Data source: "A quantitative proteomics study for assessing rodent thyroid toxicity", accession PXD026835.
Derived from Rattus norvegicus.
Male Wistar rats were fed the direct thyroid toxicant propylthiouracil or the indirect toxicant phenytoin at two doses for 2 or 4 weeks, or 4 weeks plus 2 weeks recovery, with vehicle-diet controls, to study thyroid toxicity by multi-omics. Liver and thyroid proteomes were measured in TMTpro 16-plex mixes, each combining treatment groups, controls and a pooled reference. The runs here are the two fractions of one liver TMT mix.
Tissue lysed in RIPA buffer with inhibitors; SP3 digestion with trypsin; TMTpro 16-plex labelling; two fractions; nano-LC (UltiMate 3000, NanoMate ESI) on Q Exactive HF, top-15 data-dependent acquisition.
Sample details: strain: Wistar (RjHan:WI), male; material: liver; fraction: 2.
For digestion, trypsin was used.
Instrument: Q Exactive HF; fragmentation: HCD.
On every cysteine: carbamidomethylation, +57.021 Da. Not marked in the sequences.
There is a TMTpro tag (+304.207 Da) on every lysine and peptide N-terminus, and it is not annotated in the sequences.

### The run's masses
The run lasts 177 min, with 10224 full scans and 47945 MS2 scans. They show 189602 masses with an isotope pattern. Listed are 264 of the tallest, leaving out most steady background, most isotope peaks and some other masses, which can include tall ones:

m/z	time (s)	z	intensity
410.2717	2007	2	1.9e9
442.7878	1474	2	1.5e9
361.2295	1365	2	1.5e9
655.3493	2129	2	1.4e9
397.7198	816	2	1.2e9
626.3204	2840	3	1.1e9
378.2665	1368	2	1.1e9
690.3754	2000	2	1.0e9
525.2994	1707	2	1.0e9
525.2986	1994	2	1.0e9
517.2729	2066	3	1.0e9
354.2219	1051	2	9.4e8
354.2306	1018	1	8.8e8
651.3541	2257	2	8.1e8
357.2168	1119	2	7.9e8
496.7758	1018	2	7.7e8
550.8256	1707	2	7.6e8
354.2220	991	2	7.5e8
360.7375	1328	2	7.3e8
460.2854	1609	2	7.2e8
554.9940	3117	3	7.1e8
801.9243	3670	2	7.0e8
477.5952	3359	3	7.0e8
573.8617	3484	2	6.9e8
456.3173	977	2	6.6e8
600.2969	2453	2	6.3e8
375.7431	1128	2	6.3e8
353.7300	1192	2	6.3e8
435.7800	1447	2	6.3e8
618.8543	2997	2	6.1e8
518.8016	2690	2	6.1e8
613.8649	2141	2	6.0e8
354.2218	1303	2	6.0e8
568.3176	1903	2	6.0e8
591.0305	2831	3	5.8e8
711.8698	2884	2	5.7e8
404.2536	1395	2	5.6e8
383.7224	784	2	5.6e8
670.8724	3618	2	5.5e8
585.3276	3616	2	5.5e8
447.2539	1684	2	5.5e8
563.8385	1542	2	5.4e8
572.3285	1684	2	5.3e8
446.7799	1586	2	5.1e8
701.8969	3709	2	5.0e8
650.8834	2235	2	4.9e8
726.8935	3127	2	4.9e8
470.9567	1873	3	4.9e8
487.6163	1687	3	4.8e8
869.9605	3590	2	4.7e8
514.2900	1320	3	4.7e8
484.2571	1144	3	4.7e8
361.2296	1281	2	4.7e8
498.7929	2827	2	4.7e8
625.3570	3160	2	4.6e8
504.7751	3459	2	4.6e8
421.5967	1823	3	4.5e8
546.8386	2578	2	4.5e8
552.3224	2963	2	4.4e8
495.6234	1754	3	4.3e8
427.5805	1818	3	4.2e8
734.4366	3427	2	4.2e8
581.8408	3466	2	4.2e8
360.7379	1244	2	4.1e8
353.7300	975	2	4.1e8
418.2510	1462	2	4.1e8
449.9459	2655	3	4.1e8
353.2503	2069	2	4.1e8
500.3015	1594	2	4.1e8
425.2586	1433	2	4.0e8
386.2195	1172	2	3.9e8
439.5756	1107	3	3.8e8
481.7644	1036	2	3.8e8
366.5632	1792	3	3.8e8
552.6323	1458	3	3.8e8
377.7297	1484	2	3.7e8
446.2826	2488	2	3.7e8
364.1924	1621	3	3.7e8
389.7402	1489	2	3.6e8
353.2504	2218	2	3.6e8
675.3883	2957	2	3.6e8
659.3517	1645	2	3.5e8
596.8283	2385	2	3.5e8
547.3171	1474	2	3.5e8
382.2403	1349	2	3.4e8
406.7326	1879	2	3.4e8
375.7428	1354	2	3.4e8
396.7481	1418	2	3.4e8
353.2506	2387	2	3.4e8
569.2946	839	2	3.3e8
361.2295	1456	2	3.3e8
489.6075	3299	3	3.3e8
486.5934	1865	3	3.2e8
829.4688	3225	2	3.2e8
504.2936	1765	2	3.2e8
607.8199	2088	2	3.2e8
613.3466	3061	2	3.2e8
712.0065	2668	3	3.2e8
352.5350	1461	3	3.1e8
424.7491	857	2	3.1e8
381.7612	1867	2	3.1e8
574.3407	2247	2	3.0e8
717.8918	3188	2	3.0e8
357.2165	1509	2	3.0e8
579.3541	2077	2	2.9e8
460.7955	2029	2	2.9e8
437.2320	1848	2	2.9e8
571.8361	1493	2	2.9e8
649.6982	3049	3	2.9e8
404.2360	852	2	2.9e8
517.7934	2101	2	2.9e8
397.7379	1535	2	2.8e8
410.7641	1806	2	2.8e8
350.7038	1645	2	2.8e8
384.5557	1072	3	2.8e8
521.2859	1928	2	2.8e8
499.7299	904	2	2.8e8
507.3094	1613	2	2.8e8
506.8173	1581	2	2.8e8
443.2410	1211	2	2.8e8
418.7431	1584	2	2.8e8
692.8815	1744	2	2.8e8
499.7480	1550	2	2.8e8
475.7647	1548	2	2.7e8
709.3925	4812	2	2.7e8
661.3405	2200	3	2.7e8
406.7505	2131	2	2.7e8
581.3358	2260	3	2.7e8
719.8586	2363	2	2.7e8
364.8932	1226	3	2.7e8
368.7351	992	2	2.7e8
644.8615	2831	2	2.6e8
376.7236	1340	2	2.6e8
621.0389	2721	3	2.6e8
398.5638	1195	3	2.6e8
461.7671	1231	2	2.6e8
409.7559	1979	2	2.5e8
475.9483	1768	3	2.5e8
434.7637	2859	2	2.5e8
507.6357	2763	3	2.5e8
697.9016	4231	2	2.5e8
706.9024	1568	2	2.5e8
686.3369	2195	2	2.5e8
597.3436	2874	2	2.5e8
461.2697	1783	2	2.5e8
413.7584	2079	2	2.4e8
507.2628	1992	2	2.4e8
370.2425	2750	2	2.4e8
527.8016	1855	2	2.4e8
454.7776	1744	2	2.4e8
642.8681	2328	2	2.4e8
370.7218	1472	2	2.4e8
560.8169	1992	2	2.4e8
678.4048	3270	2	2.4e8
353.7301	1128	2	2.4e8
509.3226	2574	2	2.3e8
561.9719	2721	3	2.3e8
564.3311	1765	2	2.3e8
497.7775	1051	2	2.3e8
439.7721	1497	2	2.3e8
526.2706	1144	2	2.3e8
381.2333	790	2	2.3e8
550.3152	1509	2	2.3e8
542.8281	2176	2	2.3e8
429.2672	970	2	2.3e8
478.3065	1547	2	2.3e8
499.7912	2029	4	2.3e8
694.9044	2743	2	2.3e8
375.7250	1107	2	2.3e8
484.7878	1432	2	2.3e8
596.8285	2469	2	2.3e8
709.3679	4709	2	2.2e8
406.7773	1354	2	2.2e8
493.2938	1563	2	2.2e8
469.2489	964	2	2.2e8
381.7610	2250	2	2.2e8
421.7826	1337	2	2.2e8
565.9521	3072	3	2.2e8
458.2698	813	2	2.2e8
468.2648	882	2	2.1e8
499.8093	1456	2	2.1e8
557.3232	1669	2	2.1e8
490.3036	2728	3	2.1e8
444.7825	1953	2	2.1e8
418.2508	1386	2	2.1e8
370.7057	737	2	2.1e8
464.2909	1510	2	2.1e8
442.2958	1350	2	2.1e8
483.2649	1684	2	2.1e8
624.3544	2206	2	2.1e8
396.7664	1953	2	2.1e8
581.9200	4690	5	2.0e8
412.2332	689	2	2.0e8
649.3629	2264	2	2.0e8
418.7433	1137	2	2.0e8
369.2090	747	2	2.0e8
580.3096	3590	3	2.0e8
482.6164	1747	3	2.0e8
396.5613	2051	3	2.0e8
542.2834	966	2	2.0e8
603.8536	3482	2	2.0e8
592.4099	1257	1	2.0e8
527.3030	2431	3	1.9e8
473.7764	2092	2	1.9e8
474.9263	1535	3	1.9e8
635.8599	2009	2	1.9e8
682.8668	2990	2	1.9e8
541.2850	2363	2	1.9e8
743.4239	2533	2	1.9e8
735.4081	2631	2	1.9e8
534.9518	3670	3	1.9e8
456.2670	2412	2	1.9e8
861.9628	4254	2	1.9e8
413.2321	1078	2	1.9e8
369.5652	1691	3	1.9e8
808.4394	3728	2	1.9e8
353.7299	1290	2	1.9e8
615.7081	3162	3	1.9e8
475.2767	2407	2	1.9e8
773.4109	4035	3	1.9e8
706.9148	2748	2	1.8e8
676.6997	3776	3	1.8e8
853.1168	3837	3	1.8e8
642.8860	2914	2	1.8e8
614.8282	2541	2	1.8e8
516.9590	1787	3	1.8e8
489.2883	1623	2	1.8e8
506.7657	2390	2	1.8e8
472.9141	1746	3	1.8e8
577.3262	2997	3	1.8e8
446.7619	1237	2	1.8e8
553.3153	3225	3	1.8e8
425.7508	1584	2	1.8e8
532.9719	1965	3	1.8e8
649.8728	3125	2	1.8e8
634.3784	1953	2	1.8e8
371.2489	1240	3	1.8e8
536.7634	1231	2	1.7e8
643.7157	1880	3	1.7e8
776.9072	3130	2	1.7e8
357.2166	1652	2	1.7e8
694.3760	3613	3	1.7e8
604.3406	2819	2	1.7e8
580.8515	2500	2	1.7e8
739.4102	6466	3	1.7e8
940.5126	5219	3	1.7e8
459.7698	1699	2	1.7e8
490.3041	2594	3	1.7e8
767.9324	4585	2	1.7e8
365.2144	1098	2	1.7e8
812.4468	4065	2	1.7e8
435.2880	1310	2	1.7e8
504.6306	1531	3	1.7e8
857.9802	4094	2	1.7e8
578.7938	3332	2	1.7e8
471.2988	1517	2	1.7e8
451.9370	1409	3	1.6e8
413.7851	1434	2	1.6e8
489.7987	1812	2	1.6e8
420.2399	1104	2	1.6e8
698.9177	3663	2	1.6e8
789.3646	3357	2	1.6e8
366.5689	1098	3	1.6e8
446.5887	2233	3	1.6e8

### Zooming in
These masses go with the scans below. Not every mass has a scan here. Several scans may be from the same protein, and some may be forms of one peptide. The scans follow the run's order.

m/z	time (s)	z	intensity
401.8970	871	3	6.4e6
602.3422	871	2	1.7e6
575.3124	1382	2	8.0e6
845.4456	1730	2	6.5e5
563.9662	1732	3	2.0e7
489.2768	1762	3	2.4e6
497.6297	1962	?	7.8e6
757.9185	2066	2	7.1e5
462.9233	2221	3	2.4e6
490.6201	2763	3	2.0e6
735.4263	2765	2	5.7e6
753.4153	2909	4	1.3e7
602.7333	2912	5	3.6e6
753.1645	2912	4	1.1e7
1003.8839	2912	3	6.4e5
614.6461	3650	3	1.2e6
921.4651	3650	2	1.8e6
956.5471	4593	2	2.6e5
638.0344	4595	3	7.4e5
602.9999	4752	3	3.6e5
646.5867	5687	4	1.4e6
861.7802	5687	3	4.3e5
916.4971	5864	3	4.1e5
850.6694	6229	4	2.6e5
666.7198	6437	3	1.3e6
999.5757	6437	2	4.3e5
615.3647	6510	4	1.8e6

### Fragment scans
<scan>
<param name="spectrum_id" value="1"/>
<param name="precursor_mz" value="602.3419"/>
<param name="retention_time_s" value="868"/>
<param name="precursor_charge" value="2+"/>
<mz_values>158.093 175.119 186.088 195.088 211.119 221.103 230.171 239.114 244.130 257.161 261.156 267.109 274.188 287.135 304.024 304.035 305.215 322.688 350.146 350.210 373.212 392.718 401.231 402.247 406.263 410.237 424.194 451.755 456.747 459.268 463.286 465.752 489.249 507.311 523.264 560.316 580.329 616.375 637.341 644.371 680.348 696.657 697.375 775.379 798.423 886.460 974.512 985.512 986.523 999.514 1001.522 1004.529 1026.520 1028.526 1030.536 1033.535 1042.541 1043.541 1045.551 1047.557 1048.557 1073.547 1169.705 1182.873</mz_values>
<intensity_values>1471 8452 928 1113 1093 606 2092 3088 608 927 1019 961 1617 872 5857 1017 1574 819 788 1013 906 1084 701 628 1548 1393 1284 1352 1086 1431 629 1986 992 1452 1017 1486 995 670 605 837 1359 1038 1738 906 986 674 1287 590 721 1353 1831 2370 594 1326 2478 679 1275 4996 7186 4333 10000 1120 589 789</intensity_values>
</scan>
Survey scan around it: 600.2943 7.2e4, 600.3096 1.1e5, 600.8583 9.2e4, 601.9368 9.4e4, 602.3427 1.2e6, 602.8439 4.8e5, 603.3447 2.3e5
Proposed peptide: TTHTGQVR - near certain
Fragment matches:
mz,ion
158.09,y1-NH3
175.12,y1
257.16,y2-NH3
274.19,y2
287.14,internal TGQ
305.22,whole tag
373.21,b4^2
392.72,b5-H2O^2
402.25,y3
406.26,b1
424.19,internal HTGQ
456.75,b6-H2O^2
459.27,y4
465.75,b6^2
507.31,b2
560.32,y5
616.38,a3
644.37,b3
680.35,y6-NH3
697.38,y6
798.42,y7

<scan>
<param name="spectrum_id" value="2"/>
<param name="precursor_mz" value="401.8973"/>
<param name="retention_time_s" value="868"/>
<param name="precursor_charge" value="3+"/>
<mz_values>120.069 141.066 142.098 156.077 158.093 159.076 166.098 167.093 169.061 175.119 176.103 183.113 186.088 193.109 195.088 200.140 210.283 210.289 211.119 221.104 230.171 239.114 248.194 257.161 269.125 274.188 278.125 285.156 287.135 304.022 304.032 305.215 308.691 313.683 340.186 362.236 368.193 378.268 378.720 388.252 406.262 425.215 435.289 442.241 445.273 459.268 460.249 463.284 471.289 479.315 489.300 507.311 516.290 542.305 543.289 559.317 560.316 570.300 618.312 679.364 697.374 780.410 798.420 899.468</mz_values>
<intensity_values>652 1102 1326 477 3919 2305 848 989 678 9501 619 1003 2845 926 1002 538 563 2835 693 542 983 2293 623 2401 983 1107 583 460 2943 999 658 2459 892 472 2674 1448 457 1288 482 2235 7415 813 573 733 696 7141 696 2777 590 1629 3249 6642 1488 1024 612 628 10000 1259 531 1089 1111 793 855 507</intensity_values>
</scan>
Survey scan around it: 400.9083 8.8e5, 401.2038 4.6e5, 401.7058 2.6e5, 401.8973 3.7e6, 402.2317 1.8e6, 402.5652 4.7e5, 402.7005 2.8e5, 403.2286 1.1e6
The same neutral mass as scan 1, in a different charge state and at about the same time. Shared peaks include that scan's b1, b2, y1, y2, y4, y5, y6 and y7.
Proposed peptide: TTHTGQVR - near certain
Fragment matches:
mz,ion
141.07,internal TG-H2O
158.09,y1-NH3
159.08,internal TG
175.12,y1
186.09,internal GQ
211.12,internal TH-CO
221.10,internal TH-H2O
239.11,internal TH
257.16,y2-NH3
269.13,internal TGQ-H2O
274.19,y2
285.16,internal GQV
287.14,internal TGQ
305.22,whole tag
313.68,b3-H2O^2
340.19,y6-H2O^2
378.27,a1
406.26,b1
442.24,y4-NH3
459.27,y4
479.32,a2
489.30,b2-H2O
507.31,b2
542.31,y5-H2O
543.29,y5-NH3
560.32,y5
679.36,y6-H2O
697.37,y6
780.41,y7-H2O
798.42,y7

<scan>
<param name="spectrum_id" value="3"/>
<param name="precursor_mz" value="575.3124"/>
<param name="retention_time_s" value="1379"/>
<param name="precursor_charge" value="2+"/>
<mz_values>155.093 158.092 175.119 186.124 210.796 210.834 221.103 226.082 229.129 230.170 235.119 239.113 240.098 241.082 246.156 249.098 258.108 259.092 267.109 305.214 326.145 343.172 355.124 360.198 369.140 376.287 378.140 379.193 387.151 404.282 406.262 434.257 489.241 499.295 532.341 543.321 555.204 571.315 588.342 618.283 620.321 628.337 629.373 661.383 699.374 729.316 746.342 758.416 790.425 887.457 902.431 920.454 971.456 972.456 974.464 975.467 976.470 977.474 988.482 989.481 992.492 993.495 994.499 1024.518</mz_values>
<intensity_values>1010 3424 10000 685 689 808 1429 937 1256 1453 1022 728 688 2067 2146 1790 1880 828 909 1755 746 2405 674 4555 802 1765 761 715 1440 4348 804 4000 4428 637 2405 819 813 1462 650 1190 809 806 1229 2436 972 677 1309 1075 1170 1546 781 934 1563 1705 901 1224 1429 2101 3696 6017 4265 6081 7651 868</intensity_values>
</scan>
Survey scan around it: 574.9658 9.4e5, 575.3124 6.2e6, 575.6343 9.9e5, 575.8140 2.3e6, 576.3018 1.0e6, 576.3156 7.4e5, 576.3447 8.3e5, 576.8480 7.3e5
Proposed peptide: VQEENAR - near certain
Fragment matches:
mz,ion
158.09,y1-NH3
175.12,y1
229.13,y2-NH3
246.16,y2
305.21,whole tag
343.17,y3-NH3
360.20,y3
369.14,internal QEE-H2O
376.29,a1
387.15,internal QEE
404.28,b1
489.24,y4
532.34,b2
618.28,y5
661.38,b3
729.32,y6-NH3
746.34,y6
790.43,b4
Likely co-fragmented peptide: EHQHEEIQNVR (3+, m/z 574.97): b2 571.32, y5 629.37, b3 699.37, y6 758.42, y7 887.46, y8 1024.52

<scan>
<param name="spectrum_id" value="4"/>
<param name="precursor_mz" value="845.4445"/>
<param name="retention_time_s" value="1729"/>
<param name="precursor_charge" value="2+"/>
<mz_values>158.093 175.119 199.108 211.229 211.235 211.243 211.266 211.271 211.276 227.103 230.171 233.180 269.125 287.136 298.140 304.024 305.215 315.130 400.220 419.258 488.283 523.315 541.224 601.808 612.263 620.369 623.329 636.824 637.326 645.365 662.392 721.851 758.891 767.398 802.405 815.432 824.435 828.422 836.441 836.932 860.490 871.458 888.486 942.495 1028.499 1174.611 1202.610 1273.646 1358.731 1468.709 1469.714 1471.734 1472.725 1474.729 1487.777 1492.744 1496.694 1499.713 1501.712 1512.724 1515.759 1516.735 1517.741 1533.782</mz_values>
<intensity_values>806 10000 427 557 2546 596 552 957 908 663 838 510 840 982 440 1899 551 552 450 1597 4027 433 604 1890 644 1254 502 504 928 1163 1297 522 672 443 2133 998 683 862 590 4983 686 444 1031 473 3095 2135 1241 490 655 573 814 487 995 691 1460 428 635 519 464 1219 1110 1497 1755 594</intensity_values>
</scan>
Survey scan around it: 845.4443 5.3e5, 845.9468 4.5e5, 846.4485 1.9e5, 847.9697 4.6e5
Proposed peptide: NSRPEANEALER - near certain
Fragment matches:
mz,ion
158.09,y1-NH3
175.12,y1
199.11,internal PE-CO
227.10,internal PE
287.14,y2-NH3
298.14,internal PEA
305.22,whole tag
315.13,internal EAN
400.22,y3-NH3
419.26,b1
488.28,y4
541.22,internal PEANE
601.81,b8^2
612.26,internal PEANEA
637.33,b9^2
645.37,b3-NH3
662.39,b3
802.41,y7
836.44,prec-H2O^2
836.93,prec-NH3^2
860.49,a5
871.46,b5-NH3
888.49,b5
942.50,b6-NH3
1028.50,y9
1174.61,a8
1202.61,b8
1273.65,b9
1487.78,a11
1515.76,b11

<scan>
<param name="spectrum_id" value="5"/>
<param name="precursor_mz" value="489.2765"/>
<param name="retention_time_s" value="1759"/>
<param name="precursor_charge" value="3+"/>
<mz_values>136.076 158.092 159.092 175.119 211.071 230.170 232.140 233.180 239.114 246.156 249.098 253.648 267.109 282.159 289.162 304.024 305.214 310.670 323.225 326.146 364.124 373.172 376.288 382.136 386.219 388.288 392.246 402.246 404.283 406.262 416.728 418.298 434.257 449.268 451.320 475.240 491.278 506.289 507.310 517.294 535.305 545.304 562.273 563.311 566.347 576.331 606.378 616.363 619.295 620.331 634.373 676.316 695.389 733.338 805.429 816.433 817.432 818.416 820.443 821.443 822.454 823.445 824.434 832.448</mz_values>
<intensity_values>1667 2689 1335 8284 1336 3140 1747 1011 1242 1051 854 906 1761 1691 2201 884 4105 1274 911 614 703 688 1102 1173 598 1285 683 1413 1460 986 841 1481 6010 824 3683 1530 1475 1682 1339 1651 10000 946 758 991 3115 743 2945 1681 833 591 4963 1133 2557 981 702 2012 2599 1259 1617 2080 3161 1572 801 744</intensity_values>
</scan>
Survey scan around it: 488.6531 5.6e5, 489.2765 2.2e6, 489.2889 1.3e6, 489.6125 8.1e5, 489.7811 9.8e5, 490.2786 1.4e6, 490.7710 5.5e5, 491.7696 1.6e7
Proposed peptide: ETVHEDK - near certain
Fragment matches:
mz,ion
305.21,whole tag
364.12,internal HED-H2O
382.14,internal HED
386.22,b4^2
406.26,a1
416.73,y4^2
434.26,b1
451.32,y1
507.31,a2
517.29,b2-H2O
535.31,b2
566.35,y2
606.38,a3
616.36,b3-H2O
634.37,b3
695.39,y3
832.45,y4

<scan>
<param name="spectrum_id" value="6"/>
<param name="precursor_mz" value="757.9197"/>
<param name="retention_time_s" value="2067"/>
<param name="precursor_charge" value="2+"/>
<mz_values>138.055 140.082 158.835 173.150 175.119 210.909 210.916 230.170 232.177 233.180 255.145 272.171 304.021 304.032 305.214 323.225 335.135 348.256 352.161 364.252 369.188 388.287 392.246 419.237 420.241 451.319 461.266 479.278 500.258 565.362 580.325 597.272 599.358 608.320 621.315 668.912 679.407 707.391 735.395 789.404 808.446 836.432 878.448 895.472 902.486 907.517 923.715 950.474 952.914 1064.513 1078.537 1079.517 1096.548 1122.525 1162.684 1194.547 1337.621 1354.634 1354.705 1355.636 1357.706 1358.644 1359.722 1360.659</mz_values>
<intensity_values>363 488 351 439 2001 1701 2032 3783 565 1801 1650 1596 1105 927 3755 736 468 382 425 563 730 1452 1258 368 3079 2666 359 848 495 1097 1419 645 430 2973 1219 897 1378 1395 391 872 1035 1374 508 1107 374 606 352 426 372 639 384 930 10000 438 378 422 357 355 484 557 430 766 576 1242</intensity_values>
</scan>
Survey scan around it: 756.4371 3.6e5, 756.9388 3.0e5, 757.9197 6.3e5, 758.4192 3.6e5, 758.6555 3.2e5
Proposed peptide: SSEVENNK - near certain
Fragment matches:
mz,ion
305.21,whole tag
364.25,a1
392.25,b1
451.32,y1
461.27,b2-H2O
479.28,b2
565.36,y2
580.33,a3
608.32,b3
679.41,y3
707.39,b4
808.45,y4
836.43,b5
907.52,y5
950.47,b6
1064.51,b7

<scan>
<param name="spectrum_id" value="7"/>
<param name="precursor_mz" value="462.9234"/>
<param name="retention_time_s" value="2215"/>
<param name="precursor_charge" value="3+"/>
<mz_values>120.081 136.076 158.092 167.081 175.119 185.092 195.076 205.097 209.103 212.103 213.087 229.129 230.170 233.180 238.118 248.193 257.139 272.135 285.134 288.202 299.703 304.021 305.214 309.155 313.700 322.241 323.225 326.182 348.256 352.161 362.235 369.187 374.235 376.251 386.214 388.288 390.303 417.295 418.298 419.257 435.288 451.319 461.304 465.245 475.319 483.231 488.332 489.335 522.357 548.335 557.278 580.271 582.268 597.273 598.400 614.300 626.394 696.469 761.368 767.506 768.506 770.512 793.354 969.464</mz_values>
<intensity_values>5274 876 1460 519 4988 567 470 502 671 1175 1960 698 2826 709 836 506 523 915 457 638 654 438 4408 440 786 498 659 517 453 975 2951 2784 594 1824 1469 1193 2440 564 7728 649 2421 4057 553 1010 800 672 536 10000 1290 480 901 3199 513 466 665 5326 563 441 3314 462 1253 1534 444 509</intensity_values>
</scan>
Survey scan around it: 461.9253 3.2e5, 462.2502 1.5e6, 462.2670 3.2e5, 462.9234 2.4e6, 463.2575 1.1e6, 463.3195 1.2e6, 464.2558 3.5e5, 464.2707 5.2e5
Proposed peptide: IAHFGGNPNR - near certain
Fragment matches:
mz,ion
120.08,immonium F
158.09,y1-NH3
175.12,y1
205.10,internal FG
209.10,internal AH
212.10,internal NP
257.14,internal HF-CO
272.14,y2-NH3
285.13,internal HF
305.21,whole tag
313.70,b3^2
369.19,y3-NH3
386.21,y3
390.30,a1
418.30,b1
483.23,y4-NH3
489.34,b2
557.28,y5
597.27,y6-NH3
598.40,a3
614.30,y6
626.39,b3
761.37,y7
969.46,y9

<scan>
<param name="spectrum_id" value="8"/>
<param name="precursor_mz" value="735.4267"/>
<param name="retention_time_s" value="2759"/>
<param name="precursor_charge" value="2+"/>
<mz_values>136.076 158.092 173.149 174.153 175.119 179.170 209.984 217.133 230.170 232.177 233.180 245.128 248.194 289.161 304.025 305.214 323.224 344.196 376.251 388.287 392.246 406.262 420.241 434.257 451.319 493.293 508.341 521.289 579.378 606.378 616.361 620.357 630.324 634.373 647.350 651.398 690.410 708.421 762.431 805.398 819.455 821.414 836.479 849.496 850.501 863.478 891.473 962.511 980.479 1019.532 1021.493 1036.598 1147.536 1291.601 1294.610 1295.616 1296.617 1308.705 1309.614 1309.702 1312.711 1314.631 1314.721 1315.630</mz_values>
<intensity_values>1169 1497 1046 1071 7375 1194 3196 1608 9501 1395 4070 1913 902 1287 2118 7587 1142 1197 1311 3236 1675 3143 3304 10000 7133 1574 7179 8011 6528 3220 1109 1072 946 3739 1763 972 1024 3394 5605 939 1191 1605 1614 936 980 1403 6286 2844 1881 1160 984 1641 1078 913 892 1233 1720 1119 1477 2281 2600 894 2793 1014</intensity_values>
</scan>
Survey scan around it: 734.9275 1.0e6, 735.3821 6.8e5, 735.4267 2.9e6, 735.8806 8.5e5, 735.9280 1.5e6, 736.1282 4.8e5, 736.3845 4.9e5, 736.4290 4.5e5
Proposed peptide: ESLQEAGK - near certain
Fragment matches:
mz,ion
305.21,whole tag
406.26,a1
434.26,b1
451.32,y1
493.29,a2
508.34,y2
521.29,b2
579.38,y3
606.38,a3
616.36,b3-H2O
634.37,b3
690.41,y4-H2O
708.42,y4
762.43,b4
819.46,y5-NH3
836.48,y5
863.48,a5
891.47,b5
962.51,b6
1019.53,b7
1036.60,y7

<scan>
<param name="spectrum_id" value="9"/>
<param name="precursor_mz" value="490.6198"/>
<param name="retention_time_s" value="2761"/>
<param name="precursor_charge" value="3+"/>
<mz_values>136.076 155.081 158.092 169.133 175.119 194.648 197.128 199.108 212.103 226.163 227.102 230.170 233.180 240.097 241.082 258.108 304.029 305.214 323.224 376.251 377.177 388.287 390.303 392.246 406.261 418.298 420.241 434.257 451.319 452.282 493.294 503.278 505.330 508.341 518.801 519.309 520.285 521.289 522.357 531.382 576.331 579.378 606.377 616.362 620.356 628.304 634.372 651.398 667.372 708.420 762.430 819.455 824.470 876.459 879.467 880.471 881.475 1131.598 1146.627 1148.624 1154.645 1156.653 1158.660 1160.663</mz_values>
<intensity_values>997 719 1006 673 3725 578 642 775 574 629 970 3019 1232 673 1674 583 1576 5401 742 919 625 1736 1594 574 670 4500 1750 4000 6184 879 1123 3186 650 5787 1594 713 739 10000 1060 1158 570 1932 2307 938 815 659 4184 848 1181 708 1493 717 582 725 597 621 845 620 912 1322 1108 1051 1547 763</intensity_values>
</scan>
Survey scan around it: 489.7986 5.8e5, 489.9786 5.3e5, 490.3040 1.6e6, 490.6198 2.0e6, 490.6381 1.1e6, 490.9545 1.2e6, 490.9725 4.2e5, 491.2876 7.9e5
The same neutral mass as scan 8, at another charge and at about the same time. Shared peaks include that scan's b1, b2, b3, b4, y1, y2, y3 and y4.
Proposed peptide: ESLQEAGK - near certain
Fragment matches:
mz,ion
226.16,y1^2
240.10,internal QE-H2O
258.11,internal QE
305.21,whole tag
406.26,a1
434.26,b1
451.32,y1
493.29,a2
503.28,b2-H2O
508.34,y2
518.80,y7^2
521.29,b2
579.38,y3
606.38,a3
616.36,b3-H2O
634.37,b3
708.42,y4
762.43,b4
819.46,y5-NH3

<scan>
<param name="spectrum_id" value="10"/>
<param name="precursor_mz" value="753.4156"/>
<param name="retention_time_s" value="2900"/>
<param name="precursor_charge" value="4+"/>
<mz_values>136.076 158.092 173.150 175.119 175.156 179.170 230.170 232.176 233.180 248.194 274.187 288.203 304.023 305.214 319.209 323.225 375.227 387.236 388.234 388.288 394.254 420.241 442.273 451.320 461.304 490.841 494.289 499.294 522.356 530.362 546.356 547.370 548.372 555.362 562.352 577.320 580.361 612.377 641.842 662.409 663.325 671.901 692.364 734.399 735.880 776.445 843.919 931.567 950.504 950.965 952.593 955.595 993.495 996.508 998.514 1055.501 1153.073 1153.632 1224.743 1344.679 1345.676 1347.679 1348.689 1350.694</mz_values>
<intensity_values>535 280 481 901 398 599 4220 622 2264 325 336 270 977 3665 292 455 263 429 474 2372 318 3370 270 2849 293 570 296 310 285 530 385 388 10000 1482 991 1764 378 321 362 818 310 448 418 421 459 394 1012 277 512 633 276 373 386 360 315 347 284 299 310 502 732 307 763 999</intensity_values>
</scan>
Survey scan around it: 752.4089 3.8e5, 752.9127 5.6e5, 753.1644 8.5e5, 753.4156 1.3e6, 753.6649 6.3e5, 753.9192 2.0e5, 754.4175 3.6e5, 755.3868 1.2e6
Proposed peptide: DGKEDETSTDVDEKPK with an M+1 precursor - near certain
Fragment matches:
mz,ion
305.21,whole tag
420.24,b1
451.32,y1
490.84,y3^2
530.36,y2-H2O
546.36,y4-H2O^2
548.37,y2
555.36,y4^2
562.35,internal KE
577.32,b5^2
641.84,b6^2
662.41,y6^2
692.36,b7^2
734.40,internal GKED
735.88,b8^2
776.45,internal VDEK
843.92,b10^2
950.97,b12^2
1153.63,b5
1224.74,y5

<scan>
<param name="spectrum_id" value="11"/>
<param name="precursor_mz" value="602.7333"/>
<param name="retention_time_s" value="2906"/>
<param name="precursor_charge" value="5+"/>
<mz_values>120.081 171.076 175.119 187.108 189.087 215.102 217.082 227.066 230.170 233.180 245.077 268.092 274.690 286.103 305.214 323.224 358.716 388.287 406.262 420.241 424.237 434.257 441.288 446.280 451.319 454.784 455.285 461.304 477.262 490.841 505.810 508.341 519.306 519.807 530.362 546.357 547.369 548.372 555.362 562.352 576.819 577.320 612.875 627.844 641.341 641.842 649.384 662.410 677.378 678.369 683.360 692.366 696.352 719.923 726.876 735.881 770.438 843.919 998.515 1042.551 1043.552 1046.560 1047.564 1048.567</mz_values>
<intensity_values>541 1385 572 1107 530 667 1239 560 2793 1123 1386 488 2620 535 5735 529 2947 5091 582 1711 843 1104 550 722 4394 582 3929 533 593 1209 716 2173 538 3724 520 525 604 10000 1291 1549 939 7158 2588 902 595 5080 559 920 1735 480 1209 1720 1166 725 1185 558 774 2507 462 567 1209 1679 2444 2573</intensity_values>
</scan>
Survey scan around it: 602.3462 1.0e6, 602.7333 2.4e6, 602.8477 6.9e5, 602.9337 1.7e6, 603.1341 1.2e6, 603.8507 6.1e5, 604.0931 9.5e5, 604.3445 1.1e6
Proposed peptide: DGKEDETSTDVDEKPK - near certain
Fragment matches:
mz,ion
171.08,internal TS-H2O
187.11,internal DV-CO
189.09,internal TS
215.10,internal DV
217.08,internal TD
227.07,internal ED-H2O
245.08,internal ED
274.69,y2^2
305.21,whole tag
420.24,b1
446.28,b3-H2O^2
451.32,y1
455.29,b3^2
477.26,b2
490.84,y3^2
519.81,b4^2
530.36,y2-H2O
546.36,y4-H2O^2
548.37,y2
555.36,y4^2
562.35,internal KE
577.32,b5^2
612.88,y5^2
641.84,b6^2
662.41,y6^2
677.38,internal KED
683.36,b7-H2O^2
692.37,b7^2
719.92,y7^2
726.88,b8-H2O^2
735.88,b8^2
843.92,b10^2

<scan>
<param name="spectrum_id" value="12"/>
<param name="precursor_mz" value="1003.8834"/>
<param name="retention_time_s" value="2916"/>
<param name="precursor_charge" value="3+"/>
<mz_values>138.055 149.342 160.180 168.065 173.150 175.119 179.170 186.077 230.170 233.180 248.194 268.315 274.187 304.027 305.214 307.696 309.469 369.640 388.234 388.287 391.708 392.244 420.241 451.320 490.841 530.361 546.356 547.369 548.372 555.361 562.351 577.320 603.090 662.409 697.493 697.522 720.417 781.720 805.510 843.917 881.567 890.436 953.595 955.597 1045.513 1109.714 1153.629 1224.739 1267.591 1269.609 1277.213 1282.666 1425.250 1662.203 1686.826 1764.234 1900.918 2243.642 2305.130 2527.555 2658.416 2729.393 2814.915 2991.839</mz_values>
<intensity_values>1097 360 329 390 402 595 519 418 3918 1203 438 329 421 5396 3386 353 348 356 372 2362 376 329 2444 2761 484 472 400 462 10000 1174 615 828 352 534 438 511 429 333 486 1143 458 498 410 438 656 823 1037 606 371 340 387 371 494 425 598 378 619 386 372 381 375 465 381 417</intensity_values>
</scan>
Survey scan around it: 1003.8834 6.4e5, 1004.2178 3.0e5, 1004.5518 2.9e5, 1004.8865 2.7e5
Same neutral mass as scan 11, in a different charge state and at about the same time. The peaks in common include scan 11's b1, b5^2, b10^2, y1, y2, y3^2, y4^2 and y6^2.
Proposed peptide: DGKEDETSTDVDEKPK - near certain
Fragment matches:
mz,ion
305.21,whole tag
392.24,a1
420.24,b1
451.32,y1
490.84,y3^2
530.36,y2-H2O
546.36,y4-H2O^2
548.37,y2
555.36,y4^2
562.35,internal KE
577.32,b5^2
662.41,y6^2
843.92,b10^2
881.57,a3
1109.71,y4
1153.63,b5
1224.74,y5
1282.67,b6
1686.83,b10
1900.92,b12

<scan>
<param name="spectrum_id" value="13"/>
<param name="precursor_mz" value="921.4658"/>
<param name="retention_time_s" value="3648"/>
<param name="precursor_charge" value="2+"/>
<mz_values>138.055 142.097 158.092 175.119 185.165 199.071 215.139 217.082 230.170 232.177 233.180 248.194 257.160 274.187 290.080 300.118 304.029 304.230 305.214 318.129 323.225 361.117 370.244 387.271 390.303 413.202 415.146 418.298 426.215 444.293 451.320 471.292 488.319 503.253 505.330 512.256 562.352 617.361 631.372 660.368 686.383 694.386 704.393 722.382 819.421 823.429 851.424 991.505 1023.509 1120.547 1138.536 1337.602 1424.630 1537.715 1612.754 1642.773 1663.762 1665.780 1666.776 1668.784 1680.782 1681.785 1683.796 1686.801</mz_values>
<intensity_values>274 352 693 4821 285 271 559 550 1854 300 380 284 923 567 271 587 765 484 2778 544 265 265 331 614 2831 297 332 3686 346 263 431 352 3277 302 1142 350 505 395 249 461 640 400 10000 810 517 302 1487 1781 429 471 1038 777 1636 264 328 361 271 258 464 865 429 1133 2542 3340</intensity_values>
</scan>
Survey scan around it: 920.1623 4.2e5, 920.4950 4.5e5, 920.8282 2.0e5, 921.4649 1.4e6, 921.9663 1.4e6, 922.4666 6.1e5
Proposed peptide: LSGCEATDSETLVR - near certain
Fragment matches:
mz,ion
158.09,y1-NH3
175.12,y1
199.07,internal TD-H2O
215.14,internal TL
217.08,internal TD
257.16,y2-NH3
274.19,y2
290.08,internal CE
300.12,internal SET-H2O
305.21,whole tag
318.13,internal SET
361.12,internal CEA
370.24,y3-NH3
387.27,y3
390.30,a1
418.30,b1
471.29,y4-NH3
488.32,y4
505.33,b2
562.35,b3
617.36,y5
686.38,y6-H2O
694.39,a4
704.39,y6
722.38,b4
819.42,y7
823.43,a5
851.42,b5
991.51,y9
1023.51,b7
1120.55,y10
1138.54,b8
1337.60,y12
1424.63,y13

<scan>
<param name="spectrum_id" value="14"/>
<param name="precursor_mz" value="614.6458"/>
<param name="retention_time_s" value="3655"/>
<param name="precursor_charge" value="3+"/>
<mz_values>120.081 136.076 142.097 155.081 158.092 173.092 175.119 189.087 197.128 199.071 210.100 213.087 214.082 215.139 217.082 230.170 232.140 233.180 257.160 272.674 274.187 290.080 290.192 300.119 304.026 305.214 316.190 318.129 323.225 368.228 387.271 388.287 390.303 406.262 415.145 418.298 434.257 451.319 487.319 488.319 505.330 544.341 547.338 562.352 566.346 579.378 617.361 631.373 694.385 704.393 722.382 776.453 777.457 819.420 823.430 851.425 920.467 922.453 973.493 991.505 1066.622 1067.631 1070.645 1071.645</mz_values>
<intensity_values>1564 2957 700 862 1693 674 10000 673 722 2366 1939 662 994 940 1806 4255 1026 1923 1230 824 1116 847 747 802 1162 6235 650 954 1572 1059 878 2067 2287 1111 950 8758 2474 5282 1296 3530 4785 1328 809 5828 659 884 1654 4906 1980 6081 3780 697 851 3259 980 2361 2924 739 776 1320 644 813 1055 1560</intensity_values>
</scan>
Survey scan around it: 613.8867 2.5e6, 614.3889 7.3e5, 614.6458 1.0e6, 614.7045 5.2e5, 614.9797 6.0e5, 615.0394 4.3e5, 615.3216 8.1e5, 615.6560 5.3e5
The same neutral mass as scan 13, in a different charge state and at about the same time. Recurring here: scan 13's y1, y2, y3, y4, y5, y6, y7 and y9.
Proposed peptide: LSGCEATDSETLVR - near certain
Fragment matches:
mz,ion
155.08,internal AT-H2O
158.09,y1-NH3
173.09,internal AT
175.12,y1
189.09,internal TD-CO
197.13,internal TL-H2O
199.07,internal TD-H2O
215.14,internal TL
217.08,internal TD
257.16,y2-NH3
274.19,y2
290.08,internal CE
300.12,internal SET-H2O
305.21,whole tag
318.13,internal SET
387.27,y3
390.30,a1
418.30,b1
487.32,b2-H2O
488.32,y4
505.33,b2
544.34,b3-H2O
562.35,b3
617.36,y5
694.39,a4
704.39,y6
722.38,b4
819.42,y7
823.43,a5
851.43,b5
920.47,y8
922.45,b6
973.49,y9-H2O
991.51,y9

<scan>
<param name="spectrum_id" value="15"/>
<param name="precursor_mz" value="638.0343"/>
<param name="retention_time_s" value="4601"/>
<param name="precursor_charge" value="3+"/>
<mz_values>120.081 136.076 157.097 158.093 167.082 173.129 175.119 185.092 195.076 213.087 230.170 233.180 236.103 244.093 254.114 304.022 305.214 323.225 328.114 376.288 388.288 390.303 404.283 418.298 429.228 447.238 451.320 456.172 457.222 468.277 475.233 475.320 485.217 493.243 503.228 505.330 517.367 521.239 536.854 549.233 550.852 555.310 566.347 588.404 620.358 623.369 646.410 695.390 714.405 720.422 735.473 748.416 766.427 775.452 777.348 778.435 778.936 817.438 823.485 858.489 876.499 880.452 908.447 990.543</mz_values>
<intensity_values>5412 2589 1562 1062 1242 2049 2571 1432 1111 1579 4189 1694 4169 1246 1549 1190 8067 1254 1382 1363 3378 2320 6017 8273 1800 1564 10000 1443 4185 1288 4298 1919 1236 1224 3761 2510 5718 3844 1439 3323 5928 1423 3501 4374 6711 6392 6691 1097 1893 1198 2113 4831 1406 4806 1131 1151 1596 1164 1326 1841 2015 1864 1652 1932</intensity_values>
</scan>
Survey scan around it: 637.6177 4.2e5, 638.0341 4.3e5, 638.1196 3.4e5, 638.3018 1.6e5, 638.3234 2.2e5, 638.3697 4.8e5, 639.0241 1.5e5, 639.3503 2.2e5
Proposed peptide: VLEETNVSLGDK - near certain
Fragment matches:
mz,ion
305.21,whole tag
376.29,a1
404.28,b1
451.32,y1
517.37,b2
566.35,y2
623.37,y3
646.41,b3
775.45,b4
823.49,y5
858.49,b5-H2O
876.50,b5
990.54,b6

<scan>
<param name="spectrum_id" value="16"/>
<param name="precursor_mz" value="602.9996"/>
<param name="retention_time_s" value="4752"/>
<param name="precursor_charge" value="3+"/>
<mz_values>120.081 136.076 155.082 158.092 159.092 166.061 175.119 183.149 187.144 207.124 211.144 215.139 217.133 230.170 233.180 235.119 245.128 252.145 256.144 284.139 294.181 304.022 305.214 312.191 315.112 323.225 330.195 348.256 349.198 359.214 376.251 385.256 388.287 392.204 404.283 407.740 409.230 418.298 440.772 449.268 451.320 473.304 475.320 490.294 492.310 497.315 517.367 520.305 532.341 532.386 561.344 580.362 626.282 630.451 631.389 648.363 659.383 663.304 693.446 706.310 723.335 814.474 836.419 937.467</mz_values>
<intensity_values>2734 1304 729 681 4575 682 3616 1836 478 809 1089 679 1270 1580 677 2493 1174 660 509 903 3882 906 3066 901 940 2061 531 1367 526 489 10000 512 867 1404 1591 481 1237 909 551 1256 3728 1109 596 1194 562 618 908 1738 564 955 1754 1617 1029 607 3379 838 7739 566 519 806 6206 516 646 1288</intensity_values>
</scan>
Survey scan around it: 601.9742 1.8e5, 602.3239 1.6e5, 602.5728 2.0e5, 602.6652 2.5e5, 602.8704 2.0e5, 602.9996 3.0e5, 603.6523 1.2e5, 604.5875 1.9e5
Proposed peptide: APWPLTLPGCPHR with an M+1 precursor - near certain
Fragment matches:
mz,ion
155.08,internal PG
158.09,y1-NH3
159.09,immonium W
175.12,y1
183.15,internal PL-CO
187.14,internal LT-CO
207.12,internal PH-CO
211.14,internal PL
215.14,internal LT
235.12,internal PH
256.14,internal PW-CO
284.14,internal PW
294.18,internal PLT-H2O
305.21,whole tag
312.19,internal PLT
315.11,internal PGC
348.26,a1
376.25,b1
392.20,y3-NH3
409.23,y3
473.30,b2
626.28,y5
631.39,a3
659.38,b3
706.31,y6-NH3
723.34,y6
836.42,y7
937.47,y8

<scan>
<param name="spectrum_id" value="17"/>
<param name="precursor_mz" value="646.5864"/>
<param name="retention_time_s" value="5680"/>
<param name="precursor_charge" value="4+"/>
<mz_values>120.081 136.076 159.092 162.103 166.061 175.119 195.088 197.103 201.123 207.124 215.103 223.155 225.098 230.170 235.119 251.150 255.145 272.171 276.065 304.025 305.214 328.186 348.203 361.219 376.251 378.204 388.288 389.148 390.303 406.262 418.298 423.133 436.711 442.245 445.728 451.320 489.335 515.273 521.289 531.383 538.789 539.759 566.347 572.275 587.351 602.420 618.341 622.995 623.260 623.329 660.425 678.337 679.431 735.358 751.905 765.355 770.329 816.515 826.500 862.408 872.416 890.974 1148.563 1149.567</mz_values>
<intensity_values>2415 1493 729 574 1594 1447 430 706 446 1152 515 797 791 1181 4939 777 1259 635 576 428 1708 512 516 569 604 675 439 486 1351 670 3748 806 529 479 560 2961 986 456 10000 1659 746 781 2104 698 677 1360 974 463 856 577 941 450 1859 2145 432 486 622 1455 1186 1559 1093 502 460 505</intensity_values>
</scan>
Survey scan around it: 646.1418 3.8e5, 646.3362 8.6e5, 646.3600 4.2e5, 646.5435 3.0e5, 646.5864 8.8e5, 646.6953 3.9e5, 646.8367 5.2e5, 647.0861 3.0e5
Proposed peptide: TDPHLCDFLESHFLDK with an M+1 precursor - near certain
Fragment matches:
mz,ion
120.08,immonium F
305.21,whole tag
348.20,internal PHL
378.20,b4^2
389.15,internal LCD
406.26,b1
423.13,internal CDF
451.32,y1
521.29,b2
566.35,y2
572.28,b7^2
618.34,b3
623.26,internal PHLCD
679.43,y3
770.33,internal PHLCDF
826.50,y4

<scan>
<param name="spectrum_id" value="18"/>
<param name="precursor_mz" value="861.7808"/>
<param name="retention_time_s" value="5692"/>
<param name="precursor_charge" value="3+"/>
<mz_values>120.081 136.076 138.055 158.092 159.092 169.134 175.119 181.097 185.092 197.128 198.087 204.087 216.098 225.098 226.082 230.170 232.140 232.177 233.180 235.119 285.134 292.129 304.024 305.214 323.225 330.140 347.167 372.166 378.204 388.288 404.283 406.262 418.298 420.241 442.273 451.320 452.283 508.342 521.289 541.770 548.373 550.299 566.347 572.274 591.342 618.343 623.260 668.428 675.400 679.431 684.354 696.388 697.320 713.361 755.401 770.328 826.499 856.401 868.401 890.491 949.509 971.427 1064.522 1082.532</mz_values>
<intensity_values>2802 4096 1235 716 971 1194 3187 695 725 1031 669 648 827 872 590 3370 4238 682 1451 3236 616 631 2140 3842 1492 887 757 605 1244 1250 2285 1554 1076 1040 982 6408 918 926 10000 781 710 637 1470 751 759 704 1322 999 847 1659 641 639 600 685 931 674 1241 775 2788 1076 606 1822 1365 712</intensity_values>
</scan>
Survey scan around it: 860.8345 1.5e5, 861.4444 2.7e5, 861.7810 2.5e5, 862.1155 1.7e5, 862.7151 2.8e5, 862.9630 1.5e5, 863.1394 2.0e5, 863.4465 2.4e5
Proposed peptide: TDPHLCDFLESHFLDK with an M+1 precursor - near certain
Fragment matches:
mz,ion
120.08,immonium F
305.21,whole tag
372.17,internal SHF
378.20,b4^2
406.26,b1
451.32,y1
521.29,b2
566.35,y2
572.27,b7^2
618.34,b3
623.26,internal PHLCD
679.43,y3
755.40,b4
770.33,internal PHLCDF
826.50,y4

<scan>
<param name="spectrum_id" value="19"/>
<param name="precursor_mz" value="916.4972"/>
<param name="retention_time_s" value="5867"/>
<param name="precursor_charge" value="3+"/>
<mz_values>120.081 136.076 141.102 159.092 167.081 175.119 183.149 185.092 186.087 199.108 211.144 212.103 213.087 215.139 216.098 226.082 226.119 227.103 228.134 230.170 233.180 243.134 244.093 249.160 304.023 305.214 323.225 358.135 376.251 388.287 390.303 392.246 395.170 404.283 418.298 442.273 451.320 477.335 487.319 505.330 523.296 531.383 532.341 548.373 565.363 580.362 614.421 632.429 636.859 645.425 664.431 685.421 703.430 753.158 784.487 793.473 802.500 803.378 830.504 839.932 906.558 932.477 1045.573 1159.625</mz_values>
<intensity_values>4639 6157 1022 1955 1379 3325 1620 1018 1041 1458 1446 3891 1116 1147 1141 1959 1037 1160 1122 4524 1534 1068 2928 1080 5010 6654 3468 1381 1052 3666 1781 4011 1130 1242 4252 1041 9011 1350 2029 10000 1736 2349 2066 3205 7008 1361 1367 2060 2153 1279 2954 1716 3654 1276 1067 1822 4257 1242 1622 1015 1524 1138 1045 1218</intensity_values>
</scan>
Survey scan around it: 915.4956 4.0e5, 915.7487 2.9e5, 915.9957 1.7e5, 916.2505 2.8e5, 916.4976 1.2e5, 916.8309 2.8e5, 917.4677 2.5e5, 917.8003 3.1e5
Proposed peptide: SIPTVNENLENYYLEVNK - near certain
Fragment matches:
mz,ion
136.08,immonium Y
305.21,whole tag
358.14,internal NEN
392.25,b1
451.32,y1
477.34,a2
487.32,b2-H2O
505.33,b2
565.36,y2
664.43,y3
685.42,b4-H2O
703.43,b4
784.49,b5-H2O
793.47,y4
802.50,b5
906.56,y5
1159.63,b8

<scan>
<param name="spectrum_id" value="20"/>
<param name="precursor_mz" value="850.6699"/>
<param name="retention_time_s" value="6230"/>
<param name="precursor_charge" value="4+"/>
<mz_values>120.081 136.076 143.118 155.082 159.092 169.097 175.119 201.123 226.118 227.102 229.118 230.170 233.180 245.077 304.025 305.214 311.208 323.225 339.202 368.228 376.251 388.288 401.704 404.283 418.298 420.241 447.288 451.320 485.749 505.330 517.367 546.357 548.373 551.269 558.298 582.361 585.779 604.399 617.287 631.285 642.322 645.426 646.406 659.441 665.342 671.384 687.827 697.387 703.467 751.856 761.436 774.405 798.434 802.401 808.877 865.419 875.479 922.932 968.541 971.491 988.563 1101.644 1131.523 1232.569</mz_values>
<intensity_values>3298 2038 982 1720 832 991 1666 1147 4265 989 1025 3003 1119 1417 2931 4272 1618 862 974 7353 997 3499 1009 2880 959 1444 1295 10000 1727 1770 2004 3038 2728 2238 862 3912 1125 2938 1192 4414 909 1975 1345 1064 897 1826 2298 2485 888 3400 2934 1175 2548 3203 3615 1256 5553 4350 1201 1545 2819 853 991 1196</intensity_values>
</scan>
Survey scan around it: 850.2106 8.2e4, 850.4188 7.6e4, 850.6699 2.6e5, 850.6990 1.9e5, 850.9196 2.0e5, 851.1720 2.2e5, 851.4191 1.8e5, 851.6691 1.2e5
Proposed peptide: DGTSHPAMCLQNIDMLDEVGLTDMK - near certain
Fragment matches:
mz,ion
305.21,whole tag
401.70,b5^2
420.24,b1
451.32,y1
485.75,b7^2
551.27,b8^2
582.36,y2
631.29,b9^2
665.34,b4
687.83,b10^2
697.39,y3
751.86,b11^2
774.41,a5
798.43,y4
802.40,b5
808.88,b12^2
865.42,b13^2
922.93,b14^2
968.54,y6

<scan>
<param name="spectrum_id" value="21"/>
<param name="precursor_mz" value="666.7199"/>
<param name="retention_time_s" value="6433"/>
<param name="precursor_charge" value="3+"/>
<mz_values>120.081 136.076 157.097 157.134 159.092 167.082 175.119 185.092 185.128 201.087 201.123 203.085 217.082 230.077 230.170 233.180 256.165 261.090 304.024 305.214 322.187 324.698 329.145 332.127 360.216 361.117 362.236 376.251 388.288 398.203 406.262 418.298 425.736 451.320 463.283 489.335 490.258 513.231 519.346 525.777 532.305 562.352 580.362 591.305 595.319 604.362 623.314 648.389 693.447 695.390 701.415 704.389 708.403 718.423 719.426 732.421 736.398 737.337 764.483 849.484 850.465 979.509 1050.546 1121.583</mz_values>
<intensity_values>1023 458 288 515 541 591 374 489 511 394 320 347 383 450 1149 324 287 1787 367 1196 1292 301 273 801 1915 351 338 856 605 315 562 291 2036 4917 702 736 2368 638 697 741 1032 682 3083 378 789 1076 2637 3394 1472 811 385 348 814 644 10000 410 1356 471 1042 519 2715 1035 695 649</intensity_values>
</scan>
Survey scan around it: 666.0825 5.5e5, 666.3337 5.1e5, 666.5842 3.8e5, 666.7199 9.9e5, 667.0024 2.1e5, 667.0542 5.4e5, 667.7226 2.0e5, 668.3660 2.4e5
Proposed peptide: TLEAMEAALALEK - near certain
Fragment matches:
mz,ion
157.13,internal AL-CO
185.13,internal AL
201.09,internal EA
203.09,internal AM
256.17,internal AAL
261.09,internal ME
305.21,whole tag
332.13,internal EAM
406.26,b1
451.32,y1
519.35,b2
562.35,y2-H2O
580.36,y2
648.39,b3
693.45,y3
701.42,b4-H2O
719.43,b4
764.48,y4
850.47,b5
979.51,b6
1050.55,b7
1121.58,b8

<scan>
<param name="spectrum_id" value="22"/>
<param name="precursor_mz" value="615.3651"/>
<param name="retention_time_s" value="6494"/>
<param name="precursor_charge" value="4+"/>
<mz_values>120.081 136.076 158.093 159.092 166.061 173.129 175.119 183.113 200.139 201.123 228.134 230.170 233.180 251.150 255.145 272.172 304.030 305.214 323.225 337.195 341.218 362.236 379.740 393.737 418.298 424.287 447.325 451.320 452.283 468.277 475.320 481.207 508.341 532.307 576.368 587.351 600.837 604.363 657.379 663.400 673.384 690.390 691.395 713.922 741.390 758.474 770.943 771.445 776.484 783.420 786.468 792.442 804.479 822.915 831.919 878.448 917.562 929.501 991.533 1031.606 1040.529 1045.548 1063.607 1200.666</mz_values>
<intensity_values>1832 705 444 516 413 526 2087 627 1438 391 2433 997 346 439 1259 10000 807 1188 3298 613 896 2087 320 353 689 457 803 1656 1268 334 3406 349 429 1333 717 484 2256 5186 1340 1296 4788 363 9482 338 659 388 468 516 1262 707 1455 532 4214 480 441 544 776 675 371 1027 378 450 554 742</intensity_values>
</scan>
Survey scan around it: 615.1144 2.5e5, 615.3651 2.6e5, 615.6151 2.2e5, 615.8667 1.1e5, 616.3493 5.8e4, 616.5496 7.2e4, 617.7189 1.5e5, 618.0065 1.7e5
Proposed peptide: unidentified

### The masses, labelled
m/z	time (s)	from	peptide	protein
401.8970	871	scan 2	TTHTGQVR	Ces2c
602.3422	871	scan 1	TTHTGQVR	Ces2c
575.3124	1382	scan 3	VQEENAR	Mia3
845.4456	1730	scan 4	NSRPEANEALER	Clic4
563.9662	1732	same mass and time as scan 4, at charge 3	NSRPEANEALER	Clic4
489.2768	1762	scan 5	ETVHEDK	Mia3
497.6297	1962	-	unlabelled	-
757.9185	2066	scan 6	SSEVENNK	Mia3
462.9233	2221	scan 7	IAHFGGNPNR	Ces2c
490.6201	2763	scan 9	ESLQEAGK	Slc16a1
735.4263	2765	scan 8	ESLQEAGK	Slc16a1
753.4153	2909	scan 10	DGKEDETSTDVDEKPK with an M+1 precursor	Slc16a1
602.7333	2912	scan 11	DGKEDETSTDVDEKPK	Slc16a1
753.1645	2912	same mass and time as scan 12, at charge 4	DGKEDETSTDVDEKPK	Slc16a1
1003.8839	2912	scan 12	DGKEDETSTDVDEKPK	Slc16a1
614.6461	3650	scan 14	LSGCEATDSETLVR	Ces2c
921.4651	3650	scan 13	LSGCEATDSETLVR	Ces2c
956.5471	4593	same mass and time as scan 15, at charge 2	VLEETNVSLGDK	Mia3
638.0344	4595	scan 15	VLEETNVSLGDK	Mia3
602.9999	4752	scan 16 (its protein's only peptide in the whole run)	APWPLTLPGCPHR with an M+1 precursor	Acp2 (rests on one peptide)
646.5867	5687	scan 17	TDPHLCDFLESHFLDK with an M+1 precursor	Ftl1 (or a close relative)
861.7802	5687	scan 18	TDPHLCDFLESHFLDK with an M+1 precursor	Ftl1 (or a close relative)
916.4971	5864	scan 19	SIPTVNENLENYYLEVNK	Lum
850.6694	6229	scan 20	DGTSHPAMCLQNIDMLDEVGLTDMK	Ces2c
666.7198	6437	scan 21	TLEAMEAALALEK	Ftl1 (or a close relative)
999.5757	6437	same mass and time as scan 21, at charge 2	TLEAMEAALALEK	Ftl1 (or a close relative)
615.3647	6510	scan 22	unlabelled	-

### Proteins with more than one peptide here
- Scans 1, 2, 7, 13, 14 and 20: 4 peptides of Acylcarnitine hydrolase (Ces2c, O70631). These scans cover residues 37-44, 89-113, 214-223 and 279-292 of its 561 residues.
- Scans 3, 5, 6 and 15: 4 peptides of MIA SH3 domain ER export factor 3 (Mia3, A0ABK0LMS4). These scans cover residues 527-533, 553-560, 1337-1348 and 1415-1421 of its 1968 residues.
- Scans 8, 9, 10, 11 and 12: 2 peptides of Monocarboxylate transporter 1 (Slc16a1, P53987). These scans cover residues 212-219 and 453-468 of its 494 residues.
- Scans 17, 18 and 21: 2 peptides of Ferritin light chain 1 (Ftl1, P02793). These scans cover residues 93-105 and 122-137 of its 183 residues. Each could also come from a close relative.